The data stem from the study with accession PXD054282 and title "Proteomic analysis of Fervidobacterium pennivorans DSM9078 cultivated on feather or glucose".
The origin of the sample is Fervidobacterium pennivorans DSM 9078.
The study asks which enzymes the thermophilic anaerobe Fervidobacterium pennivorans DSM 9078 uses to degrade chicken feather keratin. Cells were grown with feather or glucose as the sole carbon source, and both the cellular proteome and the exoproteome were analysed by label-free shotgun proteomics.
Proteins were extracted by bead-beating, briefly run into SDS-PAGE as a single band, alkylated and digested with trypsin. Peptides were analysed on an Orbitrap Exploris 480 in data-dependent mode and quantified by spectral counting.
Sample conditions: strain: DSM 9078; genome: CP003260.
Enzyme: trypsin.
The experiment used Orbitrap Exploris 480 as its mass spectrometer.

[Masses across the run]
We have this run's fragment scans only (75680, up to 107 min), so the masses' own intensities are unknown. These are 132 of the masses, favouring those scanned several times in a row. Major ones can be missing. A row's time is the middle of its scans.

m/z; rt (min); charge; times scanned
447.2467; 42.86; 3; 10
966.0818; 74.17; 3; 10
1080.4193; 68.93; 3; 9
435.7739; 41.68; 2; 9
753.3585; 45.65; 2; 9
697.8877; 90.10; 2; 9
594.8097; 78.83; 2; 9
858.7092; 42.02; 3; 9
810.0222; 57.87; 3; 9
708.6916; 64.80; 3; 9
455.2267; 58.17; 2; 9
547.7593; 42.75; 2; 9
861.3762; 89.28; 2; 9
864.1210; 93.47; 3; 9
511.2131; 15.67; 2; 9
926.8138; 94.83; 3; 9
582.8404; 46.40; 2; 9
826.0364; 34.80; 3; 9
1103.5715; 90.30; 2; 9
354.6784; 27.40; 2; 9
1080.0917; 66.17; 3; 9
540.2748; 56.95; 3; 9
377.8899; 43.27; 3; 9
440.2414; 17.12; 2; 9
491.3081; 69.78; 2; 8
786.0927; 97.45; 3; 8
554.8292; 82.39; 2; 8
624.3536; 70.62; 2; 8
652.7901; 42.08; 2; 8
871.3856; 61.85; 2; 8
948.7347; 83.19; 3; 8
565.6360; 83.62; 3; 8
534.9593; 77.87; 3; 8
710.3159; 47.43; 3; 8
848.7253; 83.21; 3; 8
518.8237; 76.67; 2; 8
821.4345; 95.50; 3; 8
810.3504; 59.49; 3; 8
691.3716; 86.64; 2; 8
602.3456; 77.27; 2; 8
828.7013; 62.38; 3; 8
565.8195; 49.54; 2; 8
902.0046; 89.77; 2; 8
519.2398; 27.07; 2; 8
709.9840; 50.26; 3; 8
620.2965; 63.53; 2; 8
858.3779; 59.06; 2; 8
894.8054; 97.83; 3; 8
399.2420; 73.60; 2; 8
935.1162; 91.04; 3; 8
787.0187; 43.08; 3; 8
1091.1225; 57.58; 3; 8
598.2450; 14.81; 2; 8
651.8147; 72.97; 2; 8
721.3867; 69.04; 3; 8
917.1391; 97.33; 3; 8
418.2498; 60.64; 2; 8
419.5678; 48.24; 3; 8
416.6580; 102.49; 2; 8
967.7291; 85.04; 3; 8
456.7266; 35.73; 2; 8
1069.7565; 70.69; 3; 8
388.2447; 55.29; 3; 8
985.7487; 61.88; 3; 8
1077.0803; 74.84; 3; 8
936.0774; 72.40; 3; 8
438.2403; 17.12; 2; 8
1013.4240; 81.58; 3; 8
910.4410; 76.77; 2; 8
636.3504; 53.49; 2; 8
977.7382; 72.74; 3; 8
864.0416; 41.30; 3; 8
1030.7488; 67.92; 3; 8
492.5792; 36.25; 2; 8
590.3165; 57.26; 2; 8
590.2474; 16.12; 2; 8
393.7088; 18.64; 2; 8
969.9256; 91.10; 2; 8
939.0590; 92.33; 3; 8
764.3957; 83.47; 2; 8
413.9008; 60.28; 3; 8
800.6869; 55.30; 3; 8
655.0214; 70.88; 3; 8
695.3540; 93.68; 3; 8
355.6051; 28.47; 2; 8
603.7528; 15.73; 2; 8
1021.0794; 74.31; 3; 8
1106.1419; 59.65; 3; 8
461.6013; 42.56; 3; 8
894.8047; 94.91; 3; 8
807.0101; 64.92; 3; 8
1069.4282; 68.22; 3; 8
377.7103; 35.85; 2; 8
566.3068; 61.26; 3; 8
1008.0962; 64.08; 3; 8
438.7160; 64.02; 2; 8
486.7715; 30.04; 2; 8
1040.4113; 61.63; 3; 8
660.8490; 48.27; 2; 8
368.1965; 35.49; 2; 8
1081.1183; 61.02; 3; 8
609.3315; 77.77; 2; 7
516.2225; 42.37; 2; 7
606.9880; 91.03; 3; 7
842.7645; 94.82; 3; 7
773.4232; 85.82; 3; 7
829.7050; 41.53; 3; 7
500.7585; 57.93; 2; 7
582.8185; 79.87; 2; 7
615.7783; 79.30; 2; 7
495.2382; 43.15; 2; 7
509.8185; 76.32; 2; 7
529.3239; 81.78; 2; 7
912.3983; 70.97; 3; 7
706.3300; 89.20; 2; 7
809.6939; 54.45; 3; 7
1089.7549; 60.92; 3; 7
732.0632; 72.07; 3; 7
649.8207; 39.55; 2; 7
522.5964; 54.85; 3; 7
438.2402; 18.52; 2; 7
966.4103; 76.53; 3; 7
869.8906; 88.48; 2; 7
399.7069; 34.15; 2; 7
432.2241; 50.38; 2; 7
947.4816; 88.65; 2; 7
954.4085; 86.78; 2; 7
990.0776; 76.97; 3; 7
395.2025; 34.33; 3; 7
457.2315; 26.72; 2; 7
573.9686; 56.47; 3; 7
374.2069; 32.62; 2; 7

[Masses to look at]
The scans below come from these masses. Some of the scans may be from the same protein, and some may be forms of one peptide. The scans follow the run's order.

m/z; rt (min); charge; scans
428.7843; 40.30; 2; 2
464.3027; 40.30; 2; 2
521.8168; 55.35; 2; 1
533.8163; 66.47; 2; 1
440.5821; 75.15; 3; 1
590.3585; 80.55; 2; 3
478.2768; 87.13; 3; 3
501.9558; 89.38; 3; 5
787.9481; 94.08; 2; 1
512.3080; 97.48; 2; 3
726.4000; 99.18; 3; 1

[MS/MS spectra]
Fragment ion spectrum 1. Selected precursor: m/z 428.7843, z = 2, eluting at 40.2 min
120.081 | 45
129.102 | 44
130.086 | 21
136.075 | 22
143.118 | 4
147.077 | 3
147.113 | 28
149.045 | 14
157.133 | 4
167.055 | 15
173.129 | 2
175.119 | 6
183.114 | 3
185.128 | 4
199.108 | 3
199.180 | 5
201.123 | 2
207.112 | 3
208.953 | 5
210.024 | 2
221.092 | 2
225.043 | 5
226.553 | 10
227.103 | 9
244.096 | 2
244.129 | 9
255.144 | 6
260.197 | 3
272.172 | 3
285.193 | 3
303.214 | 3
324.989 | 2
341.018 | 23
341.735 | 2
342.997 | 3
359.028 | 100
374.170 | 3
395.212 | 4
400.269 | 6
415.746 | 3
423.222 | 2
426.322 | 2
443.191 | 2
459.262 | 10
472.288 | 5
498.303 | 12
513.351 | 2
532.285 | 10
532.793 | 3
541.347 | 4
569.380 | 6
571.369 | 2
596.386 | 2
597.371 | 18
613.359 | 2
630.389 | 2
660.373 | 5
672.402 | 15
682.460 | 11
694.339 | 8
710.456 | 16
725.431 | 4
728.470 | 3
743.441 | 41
Proposed sequence: LIRDVLK (90%)
Source protein: ABC-type dipeptide transport system, periplasmic component (Ferpe_0761, H9UBI5)
Explained peaks:
| m/z | ion |
|---|---|
| 147.113 | y1 +K |
| 260.197 | y2 +L |
| 630.389 | y5 +RDV |
| 498.303 | b4 |
| 597.371 | b5 +V |
| 710.456 | b6 +L |
| 129.102 | y1-H2O |
| 130.086 | y1-NH3 |
| 199.180 | a2 |
| 569.380 | a5 |
| 682.460 | a6 |

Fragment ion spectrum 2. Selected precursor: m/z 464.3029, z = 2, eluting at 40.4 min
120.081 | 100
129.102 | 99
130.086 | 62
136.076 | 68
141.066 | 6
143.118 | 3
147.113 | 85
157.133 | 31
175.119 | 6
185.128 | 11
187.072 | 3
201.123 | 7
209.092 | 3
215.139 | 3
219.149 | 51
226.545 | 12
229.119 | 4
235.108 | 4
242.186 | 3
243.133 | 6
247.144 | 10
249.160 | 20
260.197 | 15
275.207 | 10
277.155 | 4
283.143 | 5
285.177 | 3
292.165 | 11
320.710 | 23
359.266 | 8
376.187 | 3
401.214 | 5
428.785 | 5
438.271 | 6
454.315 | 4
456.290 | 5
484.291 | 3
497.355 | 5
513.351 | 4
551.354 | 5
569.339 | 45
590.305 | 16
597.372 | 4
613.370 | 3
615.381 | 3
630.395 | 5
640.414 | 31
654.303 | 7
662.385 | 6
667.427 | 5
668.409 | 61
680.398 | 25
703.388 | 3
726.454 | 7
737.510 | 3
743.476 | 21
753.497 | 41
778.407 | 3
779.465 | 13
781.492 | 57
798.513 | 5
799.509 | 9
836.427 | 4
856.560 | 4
Against scan 1, this peptide measures about 71.04 Da heavier. Shared peaks include scan 1's y1, y2 and y5. Moved by the same mass: scan 1's b4 to 569.339 (b5 here), b5 to 668.409 (b6 here), b6 to 781.492 (b7 here).
Proposed sequence: ALIRDVLK (99%)
Source protein: ABC-type dipeptide transport system, periplasmic component (Ferpe_0761, H9UBI5)
Explained peaks:
| m/z | ion |
|---|---|
| 147.113 | y1 +K |
| 260.197 | y2 +L |
| 359.266 | y3 +V |
| 630.395 | y5 +RD |
| 743.476 | y6 +I |
| 856.560 | y7 +L |
| 428.785 | y7++ |
| 185.128 | b2 +AL |
| 454.315 | b4 +IR |
| 569.339 | b5 +D |
| 285.177 | b5++ |
| 668.409 | b6 +V |
| 781.492 | b7 +L |
| 129.102 | y1-H2O |
| 130.086 | y1-NH3 |
| 242.186 | y2-H2O |
| 613.370 | y5-NH3 |
| 726.454 | y6-NH3 |
| 219.149 | b4-NH3++ |
| 157.133 | a2 |
| 640.414 | a6 |
| 753.497 | a7 |
| 484.291 | int. IRDV |

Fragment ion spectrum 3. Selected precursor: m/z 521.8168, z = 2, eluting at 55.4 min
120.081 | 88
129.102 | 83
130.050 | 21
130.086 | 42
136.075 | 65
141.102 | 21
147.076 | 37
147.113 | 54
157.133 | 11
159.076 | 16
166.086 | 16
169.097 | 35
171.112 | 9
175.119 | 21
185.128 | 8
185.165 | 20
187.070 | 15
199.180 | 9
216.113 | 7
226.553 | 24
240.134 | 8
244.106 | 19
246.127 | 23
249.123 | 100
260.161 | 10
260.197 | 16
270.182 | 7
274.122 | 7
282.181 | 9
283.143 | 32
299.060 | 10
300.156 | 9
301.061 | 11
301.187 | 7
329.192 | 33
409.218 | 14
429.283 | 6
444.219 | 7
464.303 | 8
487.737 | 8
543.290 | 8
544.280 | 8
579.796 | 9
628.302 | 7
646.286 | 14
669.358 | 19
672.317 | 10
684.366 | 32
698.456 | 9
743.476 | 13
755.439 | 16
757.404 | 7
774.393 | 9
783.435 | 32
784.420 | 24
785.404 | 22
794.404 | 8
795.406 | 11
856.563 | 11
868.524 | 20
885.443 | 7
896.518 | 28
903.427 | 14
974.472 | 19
Relative to scan 2, this peptide measures about 115.03 Da heavier. Shared peaks include that scan's y1, y2, y6 and y7. Moved by the same mass: that scan's b2 to 300.156 (b3 here), b5 to 684.366 (b6 here), b6 to 783.435 (b7 here), b7 to 896.518 (b8 here).
Proposed sequence: DALIRDVLK (99%)
Source protein: ABC-type dipeptide transport system, periplasmic component (Ferpe_0761, H9UBI5)
Explained peaks:
| m/z | ion |
|---|---|
| 147.113 | y1 +K |
| 260.197 | y2 +L |
| 743.476 | y6 |
| 856.563 | y7 +L |
| 464.303 | y8++ +A |
| 187.070 | b2 +DA |
| 300.156 | b3 +L |
| 684.366 | b6 +IRD |
| 783.435 | b7 +V |
| 896.518 | b8 +L |
| 129.102 | y1-H2O |
| 130.086 | y1-NH3 |
| 159.076 | a2 |
| 755.439 | a7 |
| 868.524 | a8 |

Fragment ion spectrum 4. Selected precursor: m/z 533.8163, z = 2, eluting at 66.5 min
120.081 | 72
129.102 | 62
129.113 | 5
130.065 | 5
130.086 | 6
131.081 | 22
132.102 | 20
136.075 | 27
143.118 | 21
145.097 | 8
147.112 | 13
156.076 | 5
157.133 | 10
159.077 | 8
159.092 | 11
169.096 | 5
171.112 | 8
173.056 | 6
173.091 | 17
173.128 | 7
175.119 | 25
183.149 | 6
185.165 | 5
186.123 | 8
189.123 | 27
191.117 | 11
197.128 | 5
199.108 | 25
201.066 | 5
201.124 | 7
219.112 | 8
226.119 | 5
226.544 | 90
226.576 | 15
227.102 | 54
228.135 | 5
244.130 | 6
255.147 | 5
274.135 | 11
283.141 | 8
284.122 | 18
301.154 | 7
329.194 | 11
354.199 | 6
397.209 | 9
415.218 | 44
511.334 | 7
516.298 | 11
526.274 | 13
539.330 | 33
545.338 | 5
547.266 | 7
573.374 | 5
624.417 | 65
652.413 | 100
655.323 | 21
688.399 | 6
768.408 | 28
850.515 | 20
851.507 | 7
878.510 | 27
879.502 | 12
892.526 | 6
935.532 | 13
Proposed sequence: RIPTALPEGL (65%)
Source protein: ABC-type dipeptide transport system, periplasmic component (Ferpe_0761, H9UBI5), if the peptide is right
Explained peaks:
| m/z | ion |
|---|---|
| 132.102 | y1 +L |
| 189.123 | y2 +G |
| 415.218 | y4 +PE |
| 539.330 | b5 |
| 652.413 | b6 +L |
| 878.510 | b8 +PE |
| 935.532 | b9 +G |
| 171.112 | y2-H2O |
| 397.209 | y4-H2O |
| 129.113 | a1 |
| 511.334 | a5 |
| 624.417 | a6 |
| 850.515 | a8 |
| 284.122 | int. PEG |

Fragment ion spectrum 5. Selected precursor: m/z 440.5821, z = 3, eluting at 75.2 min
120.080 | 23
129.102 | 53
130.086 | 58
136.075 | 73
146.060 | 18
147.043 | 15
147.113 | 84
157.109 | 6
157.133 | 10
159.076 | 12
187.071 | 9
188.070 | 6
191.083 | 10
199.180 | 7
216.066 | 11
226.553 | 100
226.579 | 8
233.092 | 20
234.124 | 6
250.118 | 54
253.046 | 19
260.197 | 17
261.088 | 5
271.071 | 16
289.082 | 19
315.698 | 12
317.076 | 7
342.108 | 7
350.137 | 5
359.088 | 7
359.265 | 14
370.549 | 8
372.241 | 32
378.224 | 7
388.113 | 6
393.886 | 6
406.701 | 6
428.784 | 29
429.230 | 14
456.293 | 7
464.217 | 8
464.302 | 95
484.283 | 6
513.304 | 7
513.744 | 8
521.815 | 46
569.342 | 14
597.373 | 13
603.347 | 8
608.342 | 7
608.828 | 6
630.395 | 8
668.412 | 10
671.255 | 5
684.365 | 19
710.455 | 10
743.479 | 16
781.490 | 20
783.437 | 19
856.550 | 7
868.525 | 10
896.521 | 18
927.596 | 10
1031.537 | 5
Compared with scan 3, the neutral mass is about 277.11 Da heavier. The peaks in common include that scan's y1, y2, y6 and y8++.
Proposed sequence: NYDALIRDVLK (99%)
Source protein: ABC-type dipeptide transport system, periplasmic component (Ferpe_0761, H9UBI5)
Explained peaks:
| m/z | ion |
|---|---|
| 147.113 | y1 +K |
| 260.197 | y2 +L |
| 359.265 | y3 +V |
| 630.395 | y5 +RD |
| 315.698 | y5++ |
| 743.479 | y6 +I |
| 372.241 | y6++ |
| 428.784 | y7++ +L |
| 927.596 | y8 +A |
| 464.302 | y8++ |
| 521.815 | y9++ +D |
| 603.347 | y10++ +Y |
| 129.102 | y1-H2O |
| 130.086 | y1-NH3 |
| 513.304 | y9-NH3++ |
| 261.088 | b2-NH3 |
| 250.118 | a2 |
| 159.076 | int. DA-CO |
| 187.071 | int. DA |
| 350.137 | int. YDA |
| 136.075 | imm Y |

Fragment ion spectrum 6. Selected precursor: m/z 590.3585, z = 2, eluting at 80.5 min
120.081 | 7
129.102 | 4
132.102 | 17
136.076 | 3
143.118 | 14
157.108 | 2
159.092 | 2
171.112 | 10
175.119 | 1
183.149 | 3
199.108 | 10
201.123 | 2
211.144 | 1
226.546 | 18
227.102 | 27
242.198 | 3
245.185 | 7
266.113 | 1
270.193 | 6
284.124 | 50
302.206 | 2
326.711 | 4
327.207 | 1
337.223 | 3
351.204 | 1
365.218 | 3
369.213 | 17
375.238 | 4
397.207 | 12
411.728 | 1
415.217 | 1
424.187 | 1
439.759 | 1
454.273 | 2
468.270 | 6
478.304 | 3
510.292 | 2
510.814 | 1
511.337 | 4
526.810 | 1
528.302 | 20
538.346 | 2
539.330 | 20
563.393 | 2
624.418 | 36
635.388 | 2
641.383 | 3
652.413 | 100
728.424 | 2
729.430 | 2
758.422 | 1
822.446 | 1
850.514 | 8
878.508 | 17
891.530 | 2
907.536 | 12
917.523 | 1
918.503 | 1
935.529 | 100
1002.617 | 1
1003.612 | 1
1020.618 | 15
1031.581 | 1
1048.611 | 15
Proposed sequence: RIPTALPEGLL (99%)
Source protein: ABC-type dipeptide transport system, periplasmic component (Ferpe_0761, H9UBI5)
Explained peaks:
| m/z | ion |
|---|---|
| 132.102 | y1 +L |
| 245.185 | y2 +L |
| 302.206 | y3 +G |
| 528.302 | y5 +PE |
| 641.383 | y6 +L |
| 270.193 | b2 +RI |
| 539.330 | b5 +PTA |
| 652.413 | b6 +L |
| 326.711 | b6++ |
| 375.238 | b7++ +P |
| 878.508 | b8 +E |
| 439.759 | b8++ |
| 935.529 | b9 +G |
| 468.270 | b9++ |
| 1048.611 | b10 +L |
| 510.292 | y5-H2O |
| 635.388 | b6-NH3 |
| 917.523 | b9-H2O |
| 918.503 | b9-NH3 |
| 1031.581 | b10-NH3 |
| 242.198 | a2 |
| 511.337 | a5 |
| 624.418 | a6 |
| 850.514 | a8 |
| 907.536 | a9 |
| 1020.618 | a10 |
| 143.118 | int. GL-CO |
| 171.112 | int. GL |
| 183.149 | int. IP-CO |
| 199.108 | int. PT |
| 211.144 | int. IP |
| 227.102 | int. PE |
| 266.113 | int. PEG-H2O |
| 284.124 | int. PEG |
| 397.207 | int. LPEG |

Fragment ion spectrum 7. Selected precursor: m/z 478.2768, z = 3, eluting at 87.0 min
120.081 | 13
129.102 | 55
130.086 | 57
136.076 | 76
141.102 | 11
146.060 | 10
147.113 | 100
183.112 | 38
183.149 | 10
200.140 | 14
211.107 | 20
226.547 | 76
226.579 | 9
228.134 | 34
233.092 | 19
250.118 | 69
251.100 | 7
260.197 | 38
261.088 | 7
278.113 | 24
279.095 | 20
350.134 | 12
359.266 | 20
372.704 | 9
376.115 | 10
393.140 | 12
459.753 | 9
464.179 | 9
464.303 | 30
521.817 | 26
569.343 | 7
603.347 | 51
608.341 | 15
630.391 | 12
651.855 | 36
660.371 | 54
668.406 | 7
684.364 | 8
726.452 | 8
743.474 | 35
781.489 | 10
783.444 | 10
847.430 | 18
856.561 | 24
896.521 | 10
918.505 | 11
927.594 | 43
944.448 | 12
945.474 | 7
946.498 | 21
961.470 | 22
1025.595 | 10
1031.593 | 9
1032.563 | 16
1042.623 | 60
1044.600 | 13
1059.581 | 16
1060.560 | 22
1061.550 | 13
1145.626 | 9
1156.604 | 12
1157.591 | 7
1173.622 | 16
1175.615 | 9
Against scan 5, this peptide measures about 113.08 Da heavier. The peaks in common include that scan's y2, y3, y5, y6, y8, y8++, y9++ and y10++.
Proposed sequence: INYDALIRDVLK (99%)
Source protein: ABC-type dipeptide transport system, periplasmic component (Ferpe_0761, H9UBI5)
Explained peaks:
| m/z | ion |
|---|---|
| 147.113 | y1 +K |
| 260.197 | y2 +L |
| 359.266 | y3 +V |
| 630.391 | y5 +RD |
| 743.474 | y6 +I |
| 856.561 | y7 +L |
| 927.594 | y8 +A |
| 464.303 | y8++ |
| 1042.623 | y9 +D |
| 521.817 | y9++ |
| 603.347 | y10++ +Y |
| 660.371 | y11++ +N |
| 228.134 | b2 +IN |
| 1173.622 | b10 |
| 129.102 | y1-H2O |
| 130.086 | y1-NH3 |
| 726.452 | y6-NH3 |
| 1025.595 | y9-NH3 |
| 651.855 | y11-NH3++ |
| 211.107 | b2-NH3 |
| 1156.604 | b10-NH3 |
| 200.140 | a2 |
| 1145.626 | a10 |
| 250.118 | int. NY-CO |
| 251.100 | int. YD-CO |
| 278.113 | int. NY |
| 279.095 | int. YD |
| 350.134 | int. YDA |
| 393.140 | int. NYD |
| 464.179 | int. NYDA |
| 136.076 | imm Y |

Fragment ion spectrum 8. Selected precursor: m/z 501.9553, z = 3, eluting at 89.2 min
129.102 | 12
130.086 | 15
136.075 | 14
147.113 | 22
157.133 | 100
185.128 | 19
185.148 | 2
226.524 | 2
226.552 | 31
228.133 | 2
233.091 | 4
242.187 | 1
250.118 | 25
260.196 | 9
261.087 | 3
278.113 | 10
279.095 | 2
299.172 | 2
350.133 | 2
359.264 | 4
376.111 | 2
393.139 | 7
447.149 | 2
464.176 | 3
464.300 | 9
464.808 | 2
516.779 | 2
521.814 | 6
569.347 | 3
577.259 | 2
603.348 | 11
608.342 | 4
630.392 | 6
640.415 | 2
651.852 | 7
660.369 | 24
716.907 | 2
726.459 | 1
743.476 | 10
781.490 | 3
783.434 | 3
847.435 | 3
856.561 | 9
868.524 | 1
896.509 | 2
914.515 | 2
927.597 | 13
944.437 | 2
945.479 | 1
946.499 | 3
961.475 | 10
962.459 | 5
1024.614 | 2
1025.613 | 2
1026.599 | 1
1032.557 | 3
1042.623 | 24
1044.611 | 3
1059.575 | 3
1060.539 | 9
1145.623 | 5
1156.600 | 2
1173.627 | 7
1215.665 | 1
Against scan 7, this peptide measures about 71.04 Da heavier. Shared peaks include scan 7's y6, y7, y8, y8++, y9, y9++, y10++ and y11++. Moved by the same mass: that scan's b2 to 299.172 (b3 here).
Proposed sequence: AINYDALIRDVLK (99%)
Source protein: ABC-type dipeptide transport system, periplasmic component (Ferpe_0761, H9UBI5)
Explained peaks:
| m/z | ion |
|---|---|
| 147.113 | y1 +K |
| 260.196 | y2 +L |
| 359.264 | y3 +V |
| 630.392 | y5 +RD |
| 743.476 | y6 +I |
| 856.561 | y7 +L |
| 927.597 | y8 +A |
| 464.300 | y8++ |
| 1042.623 | y9 +D |
| 521.814 | y9++ |
| 603.348 | y10++ +Y |
| 660.369 | y11++ +N |
| 716.907 | y12++ +I |
| 185.128 | b2 +AI |
| 299.172 | b3 +N |
| 577.259 | b5 +YD |
| 129.102 | y1-H2O |
| 130.086 | y1-NH3 |
| 242.187 | y2-H2O |
| 1024.614 | y9-H2O |
| 651.852 | y11-NH3++ |
| 157.133 | a2 |
| 228.133 | int. IN |
| 250.118 | int. NY-CO |
| 278.113 | int. NY |
| 279.095 | int. YD |
| 350.133 | int. YDA |
| 393.139 | int. NYD |
| 464.176 | int. NYDA |
| 136.075 | imm Y |
| 1025.613 | y9-H2O isotope |

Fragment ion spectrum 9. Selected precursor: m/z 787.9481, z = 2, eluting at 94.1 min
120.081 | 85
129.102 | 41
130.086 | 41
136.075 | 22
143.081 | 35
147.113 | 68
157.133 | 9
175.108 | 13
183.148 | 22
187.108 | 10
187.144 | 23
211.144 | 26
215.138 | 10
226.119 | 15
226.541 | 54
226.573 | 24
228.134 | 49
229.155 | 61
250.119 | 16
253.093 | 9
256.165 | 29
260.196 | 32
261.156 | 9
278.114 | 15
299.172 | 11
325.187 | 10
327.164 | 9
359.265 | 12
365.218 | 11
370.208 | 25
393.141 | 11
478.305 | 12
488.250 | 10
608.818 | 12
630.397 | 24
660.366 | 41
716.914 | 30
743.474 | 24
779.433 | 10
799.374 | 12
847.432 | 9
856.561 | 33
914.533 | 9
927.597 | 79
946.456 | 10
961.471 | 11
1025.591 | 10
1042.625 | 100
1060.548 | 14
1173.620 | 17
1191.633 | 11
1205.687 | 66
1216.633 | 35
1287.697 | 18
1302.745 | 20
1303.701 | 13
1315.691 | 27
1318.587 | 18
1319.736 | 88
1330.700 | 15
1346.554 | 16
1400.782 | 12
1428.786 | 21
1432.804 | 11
Against scan 8, the neutral mass is about 71.04 Da heavier. Shared peaks include that scan's y3, y5, y6, y7, y8, y9, y11++ and y12++. Moved by the same mass: that scan's b2 to 256.165 (b3 here), b3 to 370.208 (b4 here).
Proposed sequence: AAINYDALIRDVLK (99%)
Source protein: ABC-type dipeptide transport system, periplasmic component (Ferpe_0761, H9UBI5)
Explained peaks:
| m/z | ion |
|---|---|
| 147.113 | y1 +K |
| 260.196 | y2 +L |
| 359.265 | y3 +V |
| 630.397 | y5 +RD |
| 743.474 | y6 +I |
| 856.561 | y7 +L |
| 927.597 | y8 +A |
| 1042.625 | y9 +D |
| 1205.687 | y10 +Y |
| 1319.736 | y11 +N |
| 660.366 | y11++ |
| 1432.804 | y12 +I |
| 716.914 | y12++ |
| 143.081 | b2 +AA |
| 256.165 | b3 +I |
| 370.208 | b4 +N |
| 1216.633 | b11 |
| 608.818 | b11++ |
| 1315.691 | b12 +V |
| 1428.786 | b13 +L |
| 129.102 | y1-H2O |
| 130.086 | y1-NH3 |
| 1025.591 | y9-NH3 |
| 1287.697 | a12 |
| 1400.782 | a13 |
| 779.433 | p-NH3++ |
| 228.134 | int. IN |
| 250.119 | int. NY-CO |
| 278.114 | int. NY |
| 299.172 | int. AIN |
| 393.141 | int. NYD |
| 136.075 | imm Y |

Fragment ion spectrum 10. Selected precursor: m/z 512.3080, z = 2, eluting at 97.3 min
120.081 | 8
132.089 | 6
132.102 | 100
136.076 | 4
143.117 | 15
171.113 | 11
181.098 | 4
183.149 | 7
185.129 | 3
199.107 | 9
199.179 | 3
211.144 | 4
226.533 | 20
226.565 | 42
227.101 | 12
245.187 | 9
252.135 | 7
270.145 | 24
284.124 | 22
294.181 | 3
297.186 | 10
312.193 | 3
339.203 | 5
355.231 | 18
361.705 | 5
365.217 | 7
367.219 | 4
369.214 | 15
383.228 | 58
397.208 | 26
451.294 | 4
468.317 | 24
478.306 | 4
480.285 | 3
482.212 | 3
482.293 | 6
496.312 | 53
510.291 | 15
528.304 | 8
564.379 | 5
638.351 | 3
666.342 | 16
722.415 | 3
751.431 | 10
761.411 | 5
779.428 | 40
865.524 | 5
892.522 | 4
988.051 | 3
Against scan 6, the neutral mass is about 156.10 Da lighter. Recurring here: scan 6's y1, y2 and y5. Moved by the same mass: scan 6's b5 to 383.228 (b4 here), b6 to 496.312 (b5 here), b8 to 722.415 (b7 here), b9 to 779.428 (b8 here), b10 to 892.522 (b9 here).
Proposed sequence: IPTALPEGLL (99%)
Source protein: ABC-type dipeptide transport system, periplasmic component (Ferpe_0761, H9UBI5)
Explained peaks:
| m/z | ion |
|---|---|
| 132.102 | y1 +L |
| 245.187 | y2 +L |
| 528.304 | y5 +PEG |
| 211.144 | b2 +IP |
| 312.193 | b3 +T |
| 383.228 | b4 +A |
| 496.312 | b5 +L |
| 722.415 | b7 +PE |
| 779.428 | b8 +G |
| 892.522 | b9 +L |
| 510.291 | y5-H2O |
| 294.181 | b3-H2O |
| 365.217 | b4-H2O |
| 478.306 | b5-H2O |
| 761.411 | b8-H2O |
| 183.149 | a2 |
| 355.231 | a4 |
| 468.317 | a5 |
| 751.431 | a8 |
| 143.117 | int. GL-CO |
| 171.113 | int. GL |
| 181.098 | int. PT-H2O |
| 185.129 | int. AL |
| 199.107 | int. PT |
| 227.101 | int. PE |
| 252.135 | int. PTA-H2O |
| 270.145 | int. PTA |
| 284.124 | int. PEG |
| 397.208 | int. LPEG |
| 480.285 | int. PTALP |

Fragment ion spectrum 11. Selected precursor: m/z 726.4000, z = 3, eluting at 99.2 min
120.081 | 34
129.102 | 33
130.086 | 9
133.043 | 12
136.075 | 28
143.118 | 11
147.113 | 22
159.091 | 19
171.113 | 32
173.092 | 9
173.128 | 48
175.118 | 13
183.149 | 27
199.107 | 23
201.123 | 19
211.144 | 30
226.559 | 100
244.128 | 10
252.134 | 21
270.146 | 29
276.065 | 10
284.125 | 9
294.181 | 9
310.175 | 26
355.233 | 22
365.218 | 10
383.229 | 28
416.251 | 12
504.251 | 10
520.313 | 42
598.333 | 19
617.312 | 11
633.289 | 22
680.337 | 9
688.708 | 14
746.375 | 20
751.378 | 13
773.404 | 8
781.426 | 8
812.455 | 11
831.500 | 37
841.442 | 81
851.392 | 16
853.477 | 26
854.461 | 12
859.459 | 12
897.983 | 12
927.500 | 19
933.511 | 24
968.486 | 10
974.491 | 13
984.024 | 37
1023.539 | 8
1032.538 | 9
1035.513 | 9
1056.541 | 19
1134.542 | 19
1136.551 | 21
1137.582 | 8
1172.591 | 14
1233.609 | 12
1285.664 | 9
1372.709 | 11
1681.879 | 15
Relative to scan 10, the neutral mass is about 1153.58 Da heavier. Shared peaks include that scan's b2 and b4. Moved by the same mass: scan 10's y1 to 1285.664 (y11 here), y5 to 1681.879 (y15 here).
Proposed sequence: IPTALPEGLLGFDPTLPLYK and a sodium ion in place of a proton (+21.982 Da), position not fixed by the fragments (90%)
Source protein: ABC-type dipeptide transport system, periplasmic component (Ferpe_0761, H9UBI5)
Explained peaks:
| m/z | ion |
|---|---|
| 147.113 | y1 +K |
| 310.175 | y2 +Y |
| 520.313 | y4 +PL |
| 831.500 | y7 +PTL |
| 416.251 | y7++ |
| 1172.591 | y10 +GFD(na) |
| 1285.664 | y11 +L |
| 1681.879 | y15 |
| 841.442 | y15++ |
| 897.983 | y16++ +L |
| 933.511 | y17++ +A |
| 984.024 | y18++ +T |
| 1032.538 | y19++ +P |
| 688.708 | y19+++ |
| 211.144 | b2 +IP |
| 383.229 | b4 +TA |
| 129.102 | y1-H2O |
| 130.086 | y1-NH3 |
| 1023.539 | y19-H2O++ |
| 294.181 | b3-H2O |
| 365.218 | b4-H2O |
| 183.149 | a2 |
| 355.233 | a4 |
| 143.118 | int. GL-CO |
| 171.113 | int. GL |
| 173.092 | int. TA |
| 199.107 | int. PT |
| 252.134 | int. PTA-H2O |
| 270.146 | int. PTA |
| 284.125 | int. PEG |
| 120.081 | imm F |
| 136.075 | imm Y |

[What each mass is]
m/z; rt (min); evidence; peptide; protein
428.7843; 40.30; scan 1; LIRDVLK; ABC-type dipeptide transport system, periplasmic component (H9UBI5)
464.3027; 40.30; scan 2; ALIRDVLK; ABC-type dipeptide transport system, periplasmic component (H9UBI5)
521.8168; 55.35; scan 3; DALIRDVLK; ABC-type dipeptide transport system, periplasmic component (H9UBI5)
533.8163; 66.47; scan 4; RIPTALPEGL (uncertain); ABC-type dipeptide transport system, periplasmic component (H9UBI5), if the peptide is right
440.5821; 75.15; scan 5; NYDALIRDVLK; ABC-type dipeptide transport system, periplasmic component (H9UBI5)
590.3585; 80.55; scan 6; RIPTALPEGLL; ABC-type dipeptide transport system, periplasmic component (H9UBI5)
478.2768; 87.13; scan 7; INYDALIRDVLK; ABC-type dipeptide transport system, periplasmic component (H9UBI5)
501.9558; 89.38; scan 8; AINYDALIRDVLK; ABC-type dipeptide transport system, periplasmic component (H9UBI5)
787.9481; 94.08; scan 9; AAINYDALIRDVLK; ABC-type dipeptide transport system, periplasmic component (H9UBI5)
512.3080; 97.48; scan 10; IPTALPEGLL; ABC-type dipeptide transport system, periplasmic component (H9UBI5)
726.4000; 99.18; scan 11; IPTALPEGLLGFDPTLPLYK plus a sodium ion in place of a proton (+21.982 Da), site not determined; ABC-type dipeptide transport system, periplasmic component (H9UBI5)

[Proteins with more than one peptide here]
- Scans 1, 2, 3, 5, 6, 7, 8, 9, 10 and 11: 10 peptides of ABC-type dipeptide transport system, periplasmic component (Ferpe_0761, H9UBI5). These scans cover residues 379-392 and 397-417 of its 615 residues. Scan 4 may belong here too.